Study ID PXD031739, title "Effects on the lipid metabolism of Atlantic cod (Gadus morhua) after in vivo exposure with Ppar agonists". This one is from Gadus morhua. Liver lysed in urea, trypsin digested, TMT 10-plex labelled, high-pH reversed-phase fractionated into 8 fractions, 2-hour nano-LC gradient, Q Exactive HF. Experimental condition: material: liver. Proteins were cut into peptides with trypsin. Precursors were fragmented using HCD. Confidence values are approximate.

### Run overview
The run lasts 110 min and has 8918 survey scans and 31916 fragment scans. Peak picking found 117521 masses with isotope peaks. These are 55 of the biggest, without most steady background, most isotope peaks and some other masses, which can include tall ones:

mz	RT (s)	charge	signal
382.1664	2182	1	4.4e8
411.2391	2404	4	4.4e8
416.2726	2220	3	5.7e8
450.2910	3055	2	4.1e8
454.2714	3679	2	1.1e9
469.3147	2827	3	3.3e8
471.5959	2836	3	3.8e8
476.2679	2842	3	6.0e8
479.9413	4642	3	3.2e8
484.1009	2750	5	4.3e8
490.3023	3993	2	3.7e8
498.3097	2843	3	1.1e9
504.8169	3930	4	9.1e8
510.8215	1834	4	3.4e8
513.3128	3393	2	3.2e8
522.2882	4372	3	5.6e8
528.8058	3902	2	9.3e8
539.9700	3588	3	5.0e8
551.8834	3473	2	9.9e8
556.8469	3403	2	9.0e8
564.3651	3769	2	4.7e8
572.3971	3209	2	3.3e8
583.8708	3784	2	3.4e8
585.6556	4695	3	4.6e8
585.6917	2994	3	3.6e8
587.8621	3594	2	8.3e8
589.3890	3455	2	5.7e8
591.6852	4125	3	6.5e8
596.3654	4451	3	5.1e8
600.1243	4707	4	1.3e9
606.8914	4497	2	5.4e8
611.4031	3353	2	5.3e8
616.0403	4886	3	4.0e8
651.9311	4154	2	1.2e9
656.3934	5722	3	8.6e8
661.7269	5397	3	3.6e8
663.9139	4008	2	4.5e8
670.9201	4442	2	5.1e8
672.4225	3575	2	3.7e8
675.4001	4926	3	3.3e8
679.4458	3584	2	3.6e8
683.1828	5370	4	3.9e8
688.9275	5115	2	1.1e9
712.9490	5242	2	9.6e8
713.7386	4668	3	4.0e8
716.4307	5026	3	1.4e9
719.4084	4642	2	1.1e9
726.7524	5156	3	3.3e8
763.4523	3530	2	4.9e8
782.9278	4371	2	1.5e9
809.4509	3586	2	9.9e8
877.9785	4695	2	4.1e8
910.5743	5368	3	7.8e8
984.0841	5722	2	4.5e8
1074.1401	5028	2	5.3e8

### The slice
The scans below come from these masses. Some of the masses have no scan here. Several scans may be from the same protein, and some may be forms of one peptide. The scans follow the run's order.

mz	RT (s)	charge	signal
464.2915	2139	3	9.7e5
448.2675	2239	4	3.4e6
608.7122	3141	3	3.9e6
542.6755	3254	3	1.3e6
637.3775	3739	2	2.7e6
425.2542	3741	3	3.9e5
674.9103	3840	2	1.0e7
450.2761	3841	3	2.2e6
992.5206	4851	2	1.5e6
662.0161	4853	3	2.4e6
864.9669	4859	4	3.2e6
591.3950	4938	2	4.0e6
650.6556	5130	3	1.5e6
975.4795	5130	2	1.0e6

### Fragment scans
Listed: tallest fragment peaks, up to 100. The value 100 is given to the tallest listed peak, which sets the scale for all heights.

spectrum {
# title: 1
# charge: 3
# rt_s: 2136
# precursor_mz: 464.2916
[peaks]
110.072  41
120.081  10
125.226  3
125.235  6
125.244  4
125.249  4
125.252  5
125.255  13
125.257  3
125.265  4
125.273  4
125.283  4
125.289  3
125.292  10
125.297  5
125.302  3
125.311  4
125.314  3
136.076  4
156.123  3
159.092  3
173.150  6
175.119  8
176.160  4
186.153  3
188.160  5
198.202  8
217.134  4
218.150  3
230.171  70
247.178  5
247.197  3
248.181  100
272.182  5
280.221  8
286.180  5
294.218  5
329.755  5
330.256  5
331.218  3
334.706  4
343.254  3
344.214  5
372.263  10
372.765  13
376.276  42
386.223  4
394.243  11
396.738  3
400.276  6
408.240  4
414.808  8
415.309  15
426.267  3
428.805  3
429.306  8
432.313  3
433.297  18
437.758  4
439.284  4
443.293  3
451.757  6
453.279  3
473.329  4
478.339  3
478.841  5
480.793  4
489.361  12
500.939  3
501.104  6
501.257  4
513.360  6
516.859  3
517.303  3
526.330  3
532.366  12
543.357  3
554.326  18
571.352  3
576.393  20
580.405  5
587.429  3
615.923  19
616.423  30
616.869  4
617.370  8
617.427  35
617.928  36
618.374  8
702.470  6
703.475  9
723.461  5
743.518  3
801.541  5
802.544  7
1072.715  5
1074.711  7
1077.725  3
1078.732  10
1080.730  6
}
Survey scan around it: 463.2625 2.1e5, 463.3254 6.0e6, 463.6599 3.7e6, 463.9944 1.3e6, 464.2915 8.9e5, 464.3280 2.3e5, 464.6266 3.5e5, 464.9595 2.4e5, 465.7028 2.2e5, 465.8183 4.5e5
What it could be:
1. [+229.1629]-RGQPFSIK[+229.1629] - confident
From: Protein-glutamine gamma-glutamyltransferase 2 (tgm2b, A0A8C5BG16)
Fragment annotation:
120.081  immonium F
230.171  intact tag
286.180  b3++
334.706  b4++
376.276  y1+
408.240  b5++
426.267  b2-NH3+
443.293  b2+
451.757  b6++
489.361  y2+
543.357  a3+
554.326  b3-NH3+
571.352  b3+
576.393  y3+
723.461  y4+
Apparently also in the isolation window: [+229.1629]-K[+229.1629]VGIVGK[+229.1629] [z=3] - y2+ 433.297, y3+ 532.366, y5+ 702.470, b3+ 743.518, y6+ 801.541

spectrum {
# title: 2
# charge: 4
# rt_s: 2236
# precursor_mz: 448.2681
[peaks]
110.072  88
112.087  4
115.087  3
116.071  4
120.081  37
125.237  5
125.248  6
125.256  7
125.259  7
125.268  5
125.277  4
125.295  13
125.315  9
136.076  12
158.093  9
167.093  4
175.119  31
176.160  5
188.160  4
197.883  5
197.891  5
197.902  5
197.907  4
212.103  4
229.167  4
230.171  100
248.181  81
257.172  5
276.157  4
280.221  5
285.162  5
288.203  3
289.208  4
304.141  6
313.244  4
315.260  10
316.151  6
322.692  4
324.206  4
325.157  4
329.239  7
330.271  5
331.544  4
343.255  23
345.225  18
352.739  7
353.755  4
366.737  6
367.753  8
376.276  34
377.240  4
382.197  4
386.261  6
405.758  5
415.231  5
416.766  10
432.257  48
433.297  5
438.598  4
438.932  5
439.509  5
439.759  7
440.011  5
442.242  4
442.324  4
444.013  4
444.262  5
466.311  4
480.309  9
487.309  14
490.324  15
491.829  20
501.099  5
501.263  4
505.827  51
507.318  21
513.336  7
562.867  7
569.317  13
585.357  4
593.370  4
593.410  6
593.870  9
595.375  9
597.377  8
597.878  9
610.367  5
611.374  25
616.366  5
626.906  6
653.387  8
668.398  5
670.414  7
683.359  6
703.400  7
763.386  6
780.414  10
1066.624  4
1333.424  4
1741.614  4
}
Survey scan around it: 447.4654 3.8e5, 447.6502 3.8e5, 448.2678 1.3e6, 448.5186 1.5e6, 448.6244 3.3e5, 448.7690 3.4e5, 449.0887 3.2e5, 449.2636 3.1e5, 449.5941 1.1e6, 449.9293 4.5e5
What it could be:
1. [+229.1629]-IYFK[+229.1629]PNHSGLR - confident
From: Protein-glutamine gamma-glutamyltransferase 2 (tgm2b, A0A8C5BG16)
Fragment annotation:
110.072  immonium H
112.087  immonium R-NH3
120.081  immonium F
136.076  immonium Y
158.093  y1-NH3+
175.119  y1+
230.171  intact tag
276.157  y5-H2O++
285.162  y5++
288.203  y2+
315.260  a1+
343.255  b1+
345.225  y3+
382.197  y7-NH3++
415.231  y4-NH3+
432.257  y4+
444.013  precursor-NH3++++
444.262  precursor-NH3++++ M+1
505.827  b4++
569.317  y5+
611.374  b6++
653.387  b3+
668.398  internal YFK[+229.1629]
683.359  y6+
763.386  y7-NH3+
780.414  y7+

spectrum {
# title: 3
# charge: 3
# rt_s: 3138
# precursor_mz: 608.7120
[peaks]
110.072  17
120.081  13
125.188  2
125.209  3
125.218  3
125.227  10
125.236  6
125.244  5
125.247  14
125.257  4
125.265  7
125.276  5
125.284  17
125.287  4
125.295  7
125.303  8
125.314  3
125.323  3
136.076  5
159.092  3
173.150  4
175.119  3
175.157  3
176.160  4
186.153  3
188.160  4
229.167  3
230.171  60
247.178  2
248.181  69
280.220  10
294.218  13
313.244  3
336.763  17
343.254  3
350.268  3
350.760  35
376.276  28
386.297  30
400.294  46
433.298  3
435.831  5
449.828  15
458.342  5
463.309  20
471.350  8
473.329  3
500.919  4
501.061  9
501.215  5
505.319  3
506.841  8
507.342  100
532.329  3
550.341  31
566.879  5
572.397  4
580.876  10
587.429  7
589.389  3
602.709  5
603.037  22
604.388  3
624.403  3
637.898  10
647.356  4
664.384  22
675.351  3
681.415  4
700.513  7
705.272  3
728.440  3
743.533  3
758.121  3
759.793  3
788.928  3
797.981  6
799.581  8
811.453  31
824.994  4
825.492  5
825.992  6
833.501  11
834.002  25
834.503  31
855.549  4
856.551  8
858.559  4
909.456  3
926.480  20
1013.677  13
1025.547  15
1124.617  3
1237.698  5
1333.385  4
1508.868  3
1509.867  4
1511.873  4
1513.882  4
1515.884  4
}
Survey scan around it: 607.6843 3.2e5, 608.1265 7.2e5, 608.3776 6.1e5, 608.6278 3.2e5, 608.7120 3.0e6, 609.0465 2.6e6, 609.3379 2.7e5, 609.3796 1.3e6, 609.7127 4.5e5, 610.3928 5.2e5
What it could be:
1. [+229.1629]-K[+229.1629]LVVDFNSSK[+229.1629] - confident
From: Protein-glutamine gamma-glutamyltransferase 2 (tgm2b, A0A8C5BG16)
Fragment annotation:
120.081  immonium F
230.171  intact tag
294.218  b1++
350.760  b2++
376.276  y1+
400.294  b3++
449.828  b4++
463.309  y2+
507.342  b5++
532.329  y3-H2O+
550.341  y3+
580.876  b6++
587.429  b1+
602.709  precursor-H2O+++
603.037  precursor-NH3+++
637.898  b7++
647.356  y4-NH3+
664.384  y4+
681.415  b8++
700.513  b2+
799.581  b3+
811.453  y5+
909.456  y6-NH3+
926.480  y6+
1013.677  b5+
1025.547  y7+
1124.617  y8+
1237.698  y9+

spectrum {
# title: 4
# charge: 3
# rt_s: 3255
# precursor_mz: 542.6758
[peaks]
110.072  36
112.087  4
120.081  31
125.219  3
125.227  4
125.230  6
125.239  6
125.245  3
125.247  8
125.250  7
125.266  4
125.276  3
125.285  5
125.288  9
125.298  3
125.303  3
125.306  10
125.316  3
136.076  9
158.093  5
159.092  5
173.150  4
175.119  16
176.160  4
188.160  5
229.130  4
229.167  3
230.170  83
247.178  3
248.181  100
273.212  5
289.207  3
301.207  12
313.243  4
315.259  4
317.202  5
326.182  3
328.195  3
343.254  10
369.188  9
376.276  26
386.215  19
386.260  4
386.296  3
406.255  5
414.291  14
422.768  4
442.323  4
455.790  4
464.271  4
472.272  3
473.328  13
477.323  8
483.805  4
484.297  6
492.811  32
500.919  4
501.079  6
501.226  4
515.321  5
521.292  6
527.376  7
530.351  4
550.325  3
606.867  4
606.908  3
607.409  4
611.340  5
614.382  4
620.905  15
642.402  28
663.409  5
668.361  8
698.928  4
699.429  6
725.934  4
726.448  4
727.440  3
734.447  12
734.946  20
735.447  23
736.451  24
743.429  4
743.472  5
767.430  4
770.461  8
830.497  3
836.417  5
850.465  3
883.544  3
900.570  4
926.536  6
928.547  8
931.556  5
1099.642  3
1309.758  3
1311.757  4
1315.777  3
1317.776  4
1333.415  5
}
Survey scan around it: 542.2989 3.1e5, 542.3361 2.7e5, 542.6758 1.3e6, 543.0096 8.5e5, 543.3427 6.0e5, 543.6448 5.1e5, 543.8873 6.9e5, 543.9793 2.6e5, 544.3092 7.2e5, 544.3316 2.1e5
What it could be:
1. [+229.1629]-ALLDQLK[+229.1629]PGGR - confident
From: Protein-L-isoaspartate(D-aspartate) O-methyltransferase (A0A8C5BW16)
Fragment annotation:
112.087  immonium R-NH3
158.093  y1-NH3+
175.119  y1+
230.170  intact tag
273.212  a1+
301.207  b1+
369.188  y4-NH3+
386.215  y4+
386.296  a2+
414.291  b2+
484.297  y7-NH3++
492.811  y7++
527.376  b3+
550.325  y8++
606.867  y9++
620.905  b7++
642.402  b4+
663.409  y10++
726.448  b10++
743.472  y5+
770.461  b5+
883.544  b6+
1099.642  y8+

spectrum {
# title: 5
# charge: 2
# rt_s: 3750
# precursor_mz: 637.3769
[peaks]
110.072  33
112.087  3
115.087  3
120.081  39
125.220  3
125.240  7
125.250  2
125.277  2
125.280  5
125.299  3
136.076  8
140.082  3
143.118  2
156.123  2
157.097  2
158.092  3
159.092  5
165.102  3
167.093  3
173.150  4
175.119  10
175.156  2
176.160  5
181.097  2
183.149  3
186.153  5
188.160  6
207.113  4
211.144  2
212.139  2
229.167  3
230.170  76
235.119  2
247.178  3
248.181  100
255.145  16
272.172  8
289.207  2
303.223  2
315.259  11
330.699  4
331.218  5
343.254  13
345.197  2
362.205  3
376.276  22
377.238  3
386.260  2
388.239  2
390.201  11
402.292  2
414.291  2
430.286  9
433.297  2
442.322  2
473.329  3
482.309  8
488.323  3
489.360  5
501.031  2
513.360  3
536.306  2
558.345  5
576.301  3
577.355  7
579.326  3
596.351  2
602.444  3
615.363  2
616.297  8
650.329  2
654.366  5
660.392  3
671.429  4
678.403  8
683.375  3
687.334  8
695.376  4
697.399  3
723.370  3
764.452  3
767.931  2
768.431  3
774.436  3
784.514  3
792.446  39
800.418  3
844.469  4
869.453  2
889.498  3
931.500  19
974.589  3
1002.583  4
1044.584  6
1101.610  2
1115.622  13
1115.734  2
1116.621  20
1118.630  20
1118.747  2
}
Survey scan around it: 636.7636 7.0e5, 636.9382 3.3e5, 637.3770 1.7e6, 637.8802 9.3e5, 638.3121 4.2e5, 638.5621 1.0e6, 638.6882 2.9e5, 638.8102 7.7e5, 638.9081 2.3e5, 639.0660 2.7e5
What it could be:
1. [+229.1629]-ISFTNPLPR - confident
From: Protein-glutamine gamma-glutamyltransferase K (A0A8C5BM37)
Fragment annotation:
112.087  immonium R-NH3
120.081  immonium F
158.092  y1-NH3+
175.119  y1+
230.170  intact tag
255.145  y2-NH3+
272.172  y2+
315.259  a1+
343.254  b1+
402.292  a2+
430.286  b2+
482.309  y4+
577.355  b3+
579.326  y5-NH3+
596.351  y5+
660.392  b4-H2O+
678.403  b4+
697.399  y6+
764.452  a5+
774.436  b5-H2O+
792.446  b5+
844.469  y7+
889.498  b6+
931.500  y8+
974.589  a7+
1002.583  b7+
Apparently also in the isolation window: [+229.1629]-ASMGFHSGWEQPHWFC[+57.0215]K[+229.1629] [z=4] - y1+ 376.276, b2+ 388.239, y2+ 536.306, b4+ 576.301, y3+ 683.375, b5+ 723.370, y4+ 869.453

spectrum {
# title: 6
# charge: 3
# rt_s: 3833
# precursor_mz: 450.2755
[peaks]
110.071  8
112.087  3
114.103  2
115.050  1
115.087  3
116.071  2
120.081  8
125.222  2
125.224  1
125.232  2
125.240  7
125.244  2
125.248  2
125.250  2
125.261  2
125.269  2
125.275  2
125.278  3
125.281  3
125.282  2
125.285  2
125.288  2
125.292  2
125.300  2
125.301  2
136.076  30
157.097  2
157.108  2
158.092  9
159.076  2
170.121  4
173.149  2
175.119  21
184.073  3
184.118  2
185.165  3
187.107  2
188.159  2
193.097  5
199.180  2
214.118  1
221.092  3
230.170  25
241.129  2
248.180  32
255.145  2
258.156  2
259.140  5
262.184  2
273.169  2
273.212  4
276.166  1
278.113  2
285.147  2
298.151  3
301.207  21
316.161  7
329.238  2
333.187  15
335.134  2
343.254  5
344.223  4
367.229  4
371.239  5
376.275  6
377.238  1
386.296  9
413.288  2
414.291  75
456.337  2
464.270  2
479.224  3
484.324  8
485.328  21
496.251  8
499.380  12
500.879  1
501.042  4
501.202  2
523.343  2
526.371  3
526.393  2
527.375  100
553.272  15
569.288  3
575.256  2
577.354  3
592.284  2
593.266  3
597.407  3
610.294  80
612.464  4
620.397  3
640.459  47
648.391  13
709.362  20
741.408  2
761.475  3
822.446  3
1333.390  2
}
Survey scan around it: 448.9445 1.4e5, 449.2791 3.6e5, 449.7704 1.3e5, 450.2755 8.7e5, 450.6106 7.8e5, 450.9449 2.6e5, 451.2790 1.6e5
What it could be:
1. [+229.1629]-ALILVGGYGTR - confident
From: mannose-1-phosphate guanylyltransferase (A0A8C4ZQL4)
Fragment annotation:
112.087  immonium R-NH3
115.050  internal GG
136.076  immonium Y
157.097  internal VG
157.108  y1-H2O+
158.092  y1-NH3+
159.076  internal GT
175.119  y1+
193.097  internal GY-CO
214.118  internal VGG
221.092  internal GY
230.170  intact tag
258.156  y2-H2O+
259.140  y2-NH3+
273.212  a1+
276.166  y2+
278.113  internal GGY
301.207  b1+
316.161  y3-NH3+
333.187  y3+
335.134  internal GGYG
386.296  a2+
414.291  b2+
479.224  y4-NH3+
496.251  y4+
499.380  a3+
527.375  b3+
553.272  y5+
592.284  y6-H2O+
593.266  y6-NH3+
610.294  y6+
612.464  a4+
640.459  b4+
709.362  y7+
822.446  y8+

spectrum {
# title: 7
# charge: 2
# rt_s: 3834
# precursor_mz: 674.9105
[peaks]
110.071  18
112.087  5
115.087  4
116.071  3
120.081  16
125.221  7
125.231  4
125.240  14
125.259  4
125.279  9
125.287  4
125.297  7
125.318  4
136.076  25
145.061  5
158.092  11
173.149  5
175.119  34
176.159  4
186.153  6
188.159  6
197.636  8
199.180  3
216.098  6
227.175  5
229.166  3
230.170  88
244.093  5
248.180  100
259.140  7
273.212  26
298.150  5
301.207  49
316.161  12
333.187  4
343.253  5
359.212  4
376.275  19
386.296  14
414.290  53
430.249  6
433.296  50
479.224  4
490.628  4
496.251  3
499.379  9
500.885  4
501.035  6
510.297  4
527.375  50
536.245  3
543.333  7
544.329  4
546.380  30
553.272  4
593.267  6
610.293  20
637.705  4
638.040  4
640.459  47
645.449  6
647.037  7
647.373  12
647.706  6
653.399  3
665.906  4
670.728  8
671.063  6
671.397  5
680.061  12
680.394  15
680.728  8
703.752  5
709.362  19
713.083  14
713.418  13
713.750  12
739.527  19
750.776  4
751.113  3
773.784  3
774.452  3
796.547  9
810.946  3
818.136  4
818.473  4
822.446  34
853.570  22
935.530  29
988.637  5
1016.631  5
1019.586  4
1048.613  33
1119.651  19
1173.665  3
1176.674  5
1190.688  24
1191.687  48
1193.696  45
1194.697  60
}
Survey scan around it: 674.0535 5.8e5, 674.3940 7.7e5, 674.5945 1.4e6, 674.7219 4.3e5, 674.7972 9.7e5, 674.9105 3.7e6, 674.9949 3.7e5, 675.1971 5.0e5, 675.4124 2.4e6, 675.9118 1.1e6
The same neutral mass as scan 6, at another charge and at about the same time. Shared peaks include scan 6's b4+, y1+, y3+, y4+, y5+, y6+, y7+ and y8+.
What it could be:
1. [+229.1629]-ALILVGGYGTR - confident
From: mannose-1-phosphate guanylyltransferase (A0A8C4ZQL4)
Fragment annotation:
112.087  immonium R-NH3
136.076  immonium Y
158.092  y1-NH3+
175.119  y1+
230.170  intact tag
259.140  y2-NH3+
273.212  a1+
301.207  b1+
316.161  y3-NH3+
333.187  y3+
386.296  a2+
414.290  b2+
479.224  y4-NH3+
496.251  y4+
499.379  a3+
527.375  b3+
536.245  y5-NH3+
553.272  y5+
593.267  y6-NH3+
610.293  y6+
640.459  b4+
665.906  precursor-H2O++
709.362  y7+
739.527  b5+
796.547  b6+
822.446  y8+
853.570  b7+
935.530  y9+
988.637  a8+
1016.631  b8+
1048.613  y10+

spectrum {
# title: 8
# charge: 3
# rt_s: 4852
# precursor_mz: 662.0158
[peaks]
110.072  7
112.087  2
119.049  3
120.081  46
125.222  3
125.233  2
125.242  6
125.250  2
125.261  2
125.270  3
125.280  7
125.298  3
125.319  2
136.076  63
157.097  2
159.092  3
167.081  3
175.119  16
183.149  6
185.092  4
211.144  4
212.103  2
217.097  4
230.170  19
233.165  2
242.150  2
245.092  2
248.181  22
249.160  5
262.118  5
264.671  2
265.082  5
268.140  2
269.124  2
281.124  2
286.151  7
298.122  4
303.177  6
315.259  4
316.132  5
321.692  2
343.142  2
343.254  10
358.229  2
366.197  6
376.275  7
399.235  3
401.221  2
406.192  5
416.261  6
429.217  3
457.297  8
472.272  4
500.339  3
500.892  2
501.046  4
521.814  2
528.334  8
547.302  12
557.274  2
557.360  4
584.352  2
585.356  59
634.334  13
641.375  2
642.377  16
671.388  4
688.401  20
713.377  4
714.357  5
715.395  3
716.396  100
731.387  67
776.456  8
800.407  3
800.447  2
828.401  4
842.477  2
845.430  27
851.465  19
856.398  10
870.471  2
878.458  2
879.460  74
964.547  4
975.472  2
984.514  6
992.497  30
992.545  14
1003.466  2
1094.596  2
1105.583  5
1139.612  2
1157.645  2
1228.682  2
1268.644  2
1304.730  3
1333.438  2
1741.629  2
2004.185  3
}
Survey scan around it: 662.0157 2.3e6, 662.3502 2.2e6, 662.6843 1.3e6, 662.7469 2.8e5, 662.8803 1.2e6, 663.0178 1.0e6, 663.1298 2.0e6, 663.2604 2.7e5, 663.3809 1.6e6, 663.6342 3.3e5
What it could be:
1. [+229.1629]-INAGMYIFNPSMLQR - confident
From: mannose-1-phosphate guanylyltransferase (A0A8C4ZQL4)
Fragment annotation:
112.087  immonium R-NH3
120.081  immonium F
136.076  immonium Y
157.097  internal PS-CO
167.081  internal PS-H2O
175.119  y1+
185.092  internal PS
212.103  internal NP
230.170  intact tag
242.150  internal LQ
262.118  internal FN
286.151  y2-NH3+
298.122  internal PSM-H2O
303.177  y2+
315.259  a1+
316.132  internal PSM
343.254  b1+
366.197  y6++
399.235  y3-NH3+
416.261  y3+
429.217  internal PSML
457.297  b2+
500.339  a3+
528.334  b3+
547.302  y4+
557.274  internal PSMLQ
557.360  a4+
585.356  b4+
634.334  y5+
688.401  a5+
713.377  y6-H2O+
714.357  y6-NH3+
716.396  b5+
731.387  y6+
828.401  y7-NH3+
845.430  y7+
851.465  a6+
879.460  b6+
964.547  a7+
975.472  y8-NH3+
992.497  y8+
992.545  b7+
1105.583  y9+
1139.612  b8+
1268.644  y10+

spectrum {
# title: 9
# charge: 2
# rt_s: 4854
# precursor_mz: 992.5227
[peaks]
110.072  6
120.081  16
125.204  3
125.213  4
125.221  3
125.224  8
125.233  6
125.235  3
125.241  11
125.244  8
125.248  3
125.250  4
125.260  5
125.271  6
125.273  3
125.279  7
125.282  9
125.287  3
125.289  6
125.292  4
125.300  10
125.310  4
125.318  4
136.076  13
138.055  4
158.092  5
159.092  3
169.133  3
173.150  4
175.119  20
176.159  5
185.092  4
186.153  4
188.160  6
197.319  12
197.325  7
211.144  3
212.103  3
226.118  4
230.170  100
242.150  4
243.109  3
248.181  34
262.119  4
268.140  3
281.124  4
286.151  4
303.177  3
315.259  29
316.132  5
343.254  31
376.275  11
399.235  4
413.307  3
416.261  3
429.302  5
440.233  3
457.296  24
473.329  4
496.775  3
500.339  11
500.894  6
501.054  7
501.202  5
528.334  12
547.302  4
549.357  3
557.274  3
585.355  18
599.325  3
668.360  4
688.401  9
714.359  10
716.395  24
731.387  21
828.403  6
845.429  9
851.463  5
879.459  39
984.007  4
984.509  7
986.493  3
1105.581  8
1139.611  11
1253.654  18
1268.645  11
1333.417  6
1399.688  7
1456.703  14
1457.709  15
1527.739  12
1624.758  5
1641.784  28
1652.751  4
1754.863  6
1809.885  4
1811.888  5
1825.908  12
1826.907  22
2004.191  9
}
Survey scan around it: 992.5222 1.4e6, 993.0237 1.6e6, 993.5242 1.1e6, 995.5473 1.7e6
Same neutral mass as scan 8, in a different charge state and at about the same time. The peaks in common include that scan's y1+, y2+, y3+, y4+, y6+, y7+, y9+ and y10+.
What it could be:
1. [+229.1629]-INAGMYIFNPSMLQR - confident
From: mannose-1-phosphate guanylyltransferase (A0A8C4ZQL4)
Fragment annotation:
120.081  immonium F
136.076  immonium Y
158.092  y1-NH3+
175.119  y1+
185.092  internal PS
212.103  internal NP
230.170  intact tag
242.150  internal LQ
243.109  internal NAG
262.119  internal FN
286.151  y2-NH3+
303.177  y2+
315.259  a1+
316.132  internal PSM
343.254  b1+
399.235  y3-NH3+
416.261  y3+
429.302  a2+
457.296  b2+
500.339  a3+
528.334  b3+
547.302  y4+
557.274  internal PSMLQ
585.355  b4+
688.401  a5+
714.359  y6-NH3+
716.395  b5+
731.387  y6+
828.403  y7-NH3+
845.429  y7+
851.463  a6+
879.459  b6+
984.007  precursor-NH3++
984.509  precursor-NH3++ M+1
1105.581  y9+
1139.611  b8+
1253.654  b9+
1268.645  y10+
1399.688  y11+
1456.703  y12+
1457.709  y12+ M+1
1527.739  y13+
1624.758  y14-NH3+
1641.784  y14+

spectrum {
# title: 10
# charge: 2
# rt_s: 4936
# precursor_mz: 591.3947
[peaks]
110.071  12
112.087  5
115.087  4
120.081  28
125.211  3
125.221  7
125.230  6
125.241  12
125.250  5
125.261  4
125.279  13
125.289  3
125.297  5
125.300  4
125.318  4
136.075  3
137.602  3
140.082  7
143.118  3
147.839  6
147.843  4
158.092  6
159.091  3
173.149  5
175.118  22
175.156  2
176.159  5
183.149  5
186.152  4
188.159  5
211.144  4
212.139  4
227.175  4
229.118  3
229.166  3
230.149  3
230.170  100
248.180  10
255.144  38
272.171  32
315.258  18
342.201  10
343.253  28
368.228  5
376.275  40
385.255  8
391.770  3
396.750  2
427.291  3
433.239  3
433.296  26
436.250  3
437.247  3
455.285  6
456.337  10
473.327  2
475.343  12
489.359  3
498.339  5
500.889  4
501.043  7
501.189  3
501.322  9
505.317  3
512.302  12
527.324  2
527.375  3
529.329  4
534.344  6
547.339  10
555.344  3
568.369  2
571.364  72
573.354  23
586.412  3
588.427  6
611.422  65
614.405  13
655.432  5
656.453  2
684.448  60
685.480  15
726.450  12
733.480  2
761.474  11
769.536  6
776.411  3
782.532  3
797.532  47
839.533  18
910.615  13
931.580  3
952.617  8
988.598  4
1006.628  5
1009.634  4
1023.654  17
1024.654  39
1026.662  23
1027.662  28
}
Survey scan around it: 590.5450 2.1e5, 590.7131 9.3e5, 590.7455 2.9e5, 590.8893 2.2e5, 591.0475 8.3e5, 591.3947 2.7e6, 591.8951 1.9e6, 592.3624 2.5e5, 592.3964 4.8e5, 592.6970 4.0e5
What it could be:
1. [+229.1629]-LIDLIIPR - confident
From: Delta-1-pyrroline-5-carboxylate synthase (LOC115560515, A0A8C5AQG1)
Fragment annotation:
112.087  immonium R-NH3
158.092  y1-NH3+
175.118  y1+
230.170  intact tag
255.144  y2-NH3+
272.171  y2+
315.258  a1+
342.201  internal IDL
343.253  b1+
368.228  y3-NH3+
385.255  y3+
455.285  internal IDLI
456.337  b2+
498.339  y4+
571.364  b3+
611.422  y5+
656.453  a4+
684.448  b4+
726.450  y6+
769.536  a5+
797.532  b5+
839.533  y7+
910.615  b6+

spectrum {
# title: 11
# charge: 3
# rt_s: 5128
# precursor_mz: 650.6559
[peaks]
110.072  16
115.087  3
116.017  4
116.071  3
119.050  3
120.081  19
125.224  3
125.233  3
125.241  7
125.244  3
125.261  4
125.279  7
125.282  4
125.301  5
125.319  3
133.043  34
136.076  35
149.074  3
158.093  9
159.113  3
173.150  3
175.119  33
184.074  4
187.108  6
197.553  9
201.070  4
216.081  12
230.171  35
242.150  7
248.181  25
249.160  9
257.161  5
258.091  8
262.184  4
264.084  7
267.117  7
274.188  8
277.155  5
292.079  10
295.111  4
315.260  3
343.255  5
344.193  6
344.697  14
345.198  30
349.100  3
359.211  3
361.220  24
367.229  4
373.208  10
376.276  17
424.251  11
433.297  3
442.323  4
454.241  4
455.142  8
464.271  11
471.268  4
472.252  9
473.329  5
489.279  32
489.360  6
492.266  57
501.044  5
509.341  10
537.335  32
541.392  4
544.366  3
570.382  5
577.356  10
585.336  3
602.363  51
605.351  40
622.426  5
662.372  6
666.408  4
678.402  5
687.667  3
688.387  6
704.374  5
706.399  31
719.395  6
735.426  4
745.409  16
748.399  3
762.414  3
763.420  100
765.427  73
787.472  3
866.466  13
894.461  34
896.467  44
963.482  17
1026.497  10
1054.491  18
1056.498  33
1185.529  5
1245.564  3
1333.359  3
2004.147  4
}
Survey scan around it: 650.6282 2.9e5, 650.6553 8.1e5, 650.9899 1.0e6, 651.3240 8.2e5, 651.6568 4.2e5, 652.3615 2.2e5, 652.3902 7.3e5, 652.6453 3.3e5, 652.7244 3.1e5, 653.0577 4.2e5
What it could be:
1. [+229.1629]-DFLTGMC[+57.0215]MYLQSVR - confident
From: mannose-1-phosphate guanylyltransferase (A0A8C4ZQL4)
Fragment annotation:
120.081  immonium F
133.043  immonium C(cam)
136.076  immonium Y
158.093  y1-NH3+
159.113  internal SV-CO
175.119  y1+
187.108  internal SV
230.171  intact tag
242.150  internal LQ
249.160  internal YL-CO
257.161  y2-NH3+
264.084  internal MC[+57.0215]-CO
267.117  internal MY-CO
274.188  y2+
277.155  internal YL
292.079  internal MC[+57.0215]
295.111  internal MY
344.193  y3-NH3+
345.198  b1+
349.100  internal GMC[+57.0215]
361.220  y3+
455.142  internal C[+57.0215]MY
464.271  a2+
471.268  y4-H2O+
472.252  y4-NH3+
489.279  y4+
492.266  b2+
577.356  a3+
585.336  y5-NH3+
602.363  y5+
605.351  b3+
678.402  a4+
688.387  b4-H2O+
706.399  b4+
735.426  a5+
745.409  b5-H2O+
748.399  y6-NH3+
763.420  b5+
765.427  y6+
866.466  a6+
894.461  b6+
896.467  y7+
1026.497  a7+
1054.491  b7+
1056.498  y8+
1185.529  b8+

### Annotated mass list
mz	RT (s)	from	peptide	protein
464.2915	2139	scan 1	[+229.1629]-RGQPFSIK[+229.1629]	tgm2b
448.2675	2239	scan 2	[+229.1629]-IYFK[+229.1629]PNHSGLR	tgm2b
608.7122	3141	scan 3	[+229.1629]-K[+229.1629]LVVDFNSSK[+229.1629]	tgm2b
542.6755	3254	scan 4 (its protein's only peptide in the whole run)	[+229.1629]-ALLDQLK[+229.1629]PGGR	Protein-L-isoaspartate(D-aspartate) O-methyltransferase (A0A8C5BW16) (rests on one peptide)
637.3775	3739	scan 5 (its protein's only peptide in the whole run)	[+229.1629]-ISFTNPLPR	Protein-glutamine gamma-glutamyltransferase K (A0A8C5BM37) (rests on one peptide)
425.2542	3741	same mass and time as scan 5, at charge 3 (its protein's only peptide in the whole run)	[+229.1629]-ISFTNPLPR	Protein-glutamine gamma-glutamyltransferase K (A0A8C5BM37) (rests on one peptide)
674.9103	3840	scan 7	[+229.1629]-ALILVGGYGTR	mannose-1-phosphate guanylyltransferase (A0A8C4ZQL4)
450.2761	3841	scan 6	[+229.1629]-ALILVGGYGTR	mannose-1-phosphate guanylyltransferase (A0A8C4ZQL4)
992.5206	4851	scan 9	[+229.1629]-INAGMYIFNPSMLQR	mannose-1-phosphate guanylyltransferase (A0A8C4ZQL4)
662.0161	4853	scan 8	[+229.1629]-INAGMYIFNPSMLQR	mannose-1-phosphate guanylyltransferase (A0A8C4ZQL4)
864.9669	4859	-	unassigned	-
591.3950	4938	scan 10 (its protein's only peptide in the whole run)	[+229.1629]-LIDLIIPR	Delta-1-pyrroline-5-carboxylate synthase (A0A8C5AQG1) (rests on one peptide)
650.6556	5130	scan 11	[+229.1629]-DFLTGMC[+57.0215]MYLQSVR	mannose-1-phosphate guanylyltransferase (A0A8C4ZQL4)
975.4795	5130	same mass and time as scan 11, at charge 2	[+229.1629]-DFLTGMC[+57.0215]MYLQSVR	mannose-1-phosphate guanylyltransferase (A0A8C4ZQL4)

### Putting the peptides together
- Scans 1, 2 and 3: 3 peptides of Protein-glutamine gamma-glutamyltransferase 2 (tgm2b, A0A8C5BG16). These scans cover residues 64-71 and 682-702 of its 716 residues.
- Scans 6, 7, 8, 9 and 11: 3 peptides of mannose-1-phosphate guanylyltransferase (A0A8C4ZQL4). These scans cover residues 9-19, 177-191 and 230-243 of its 366 residues.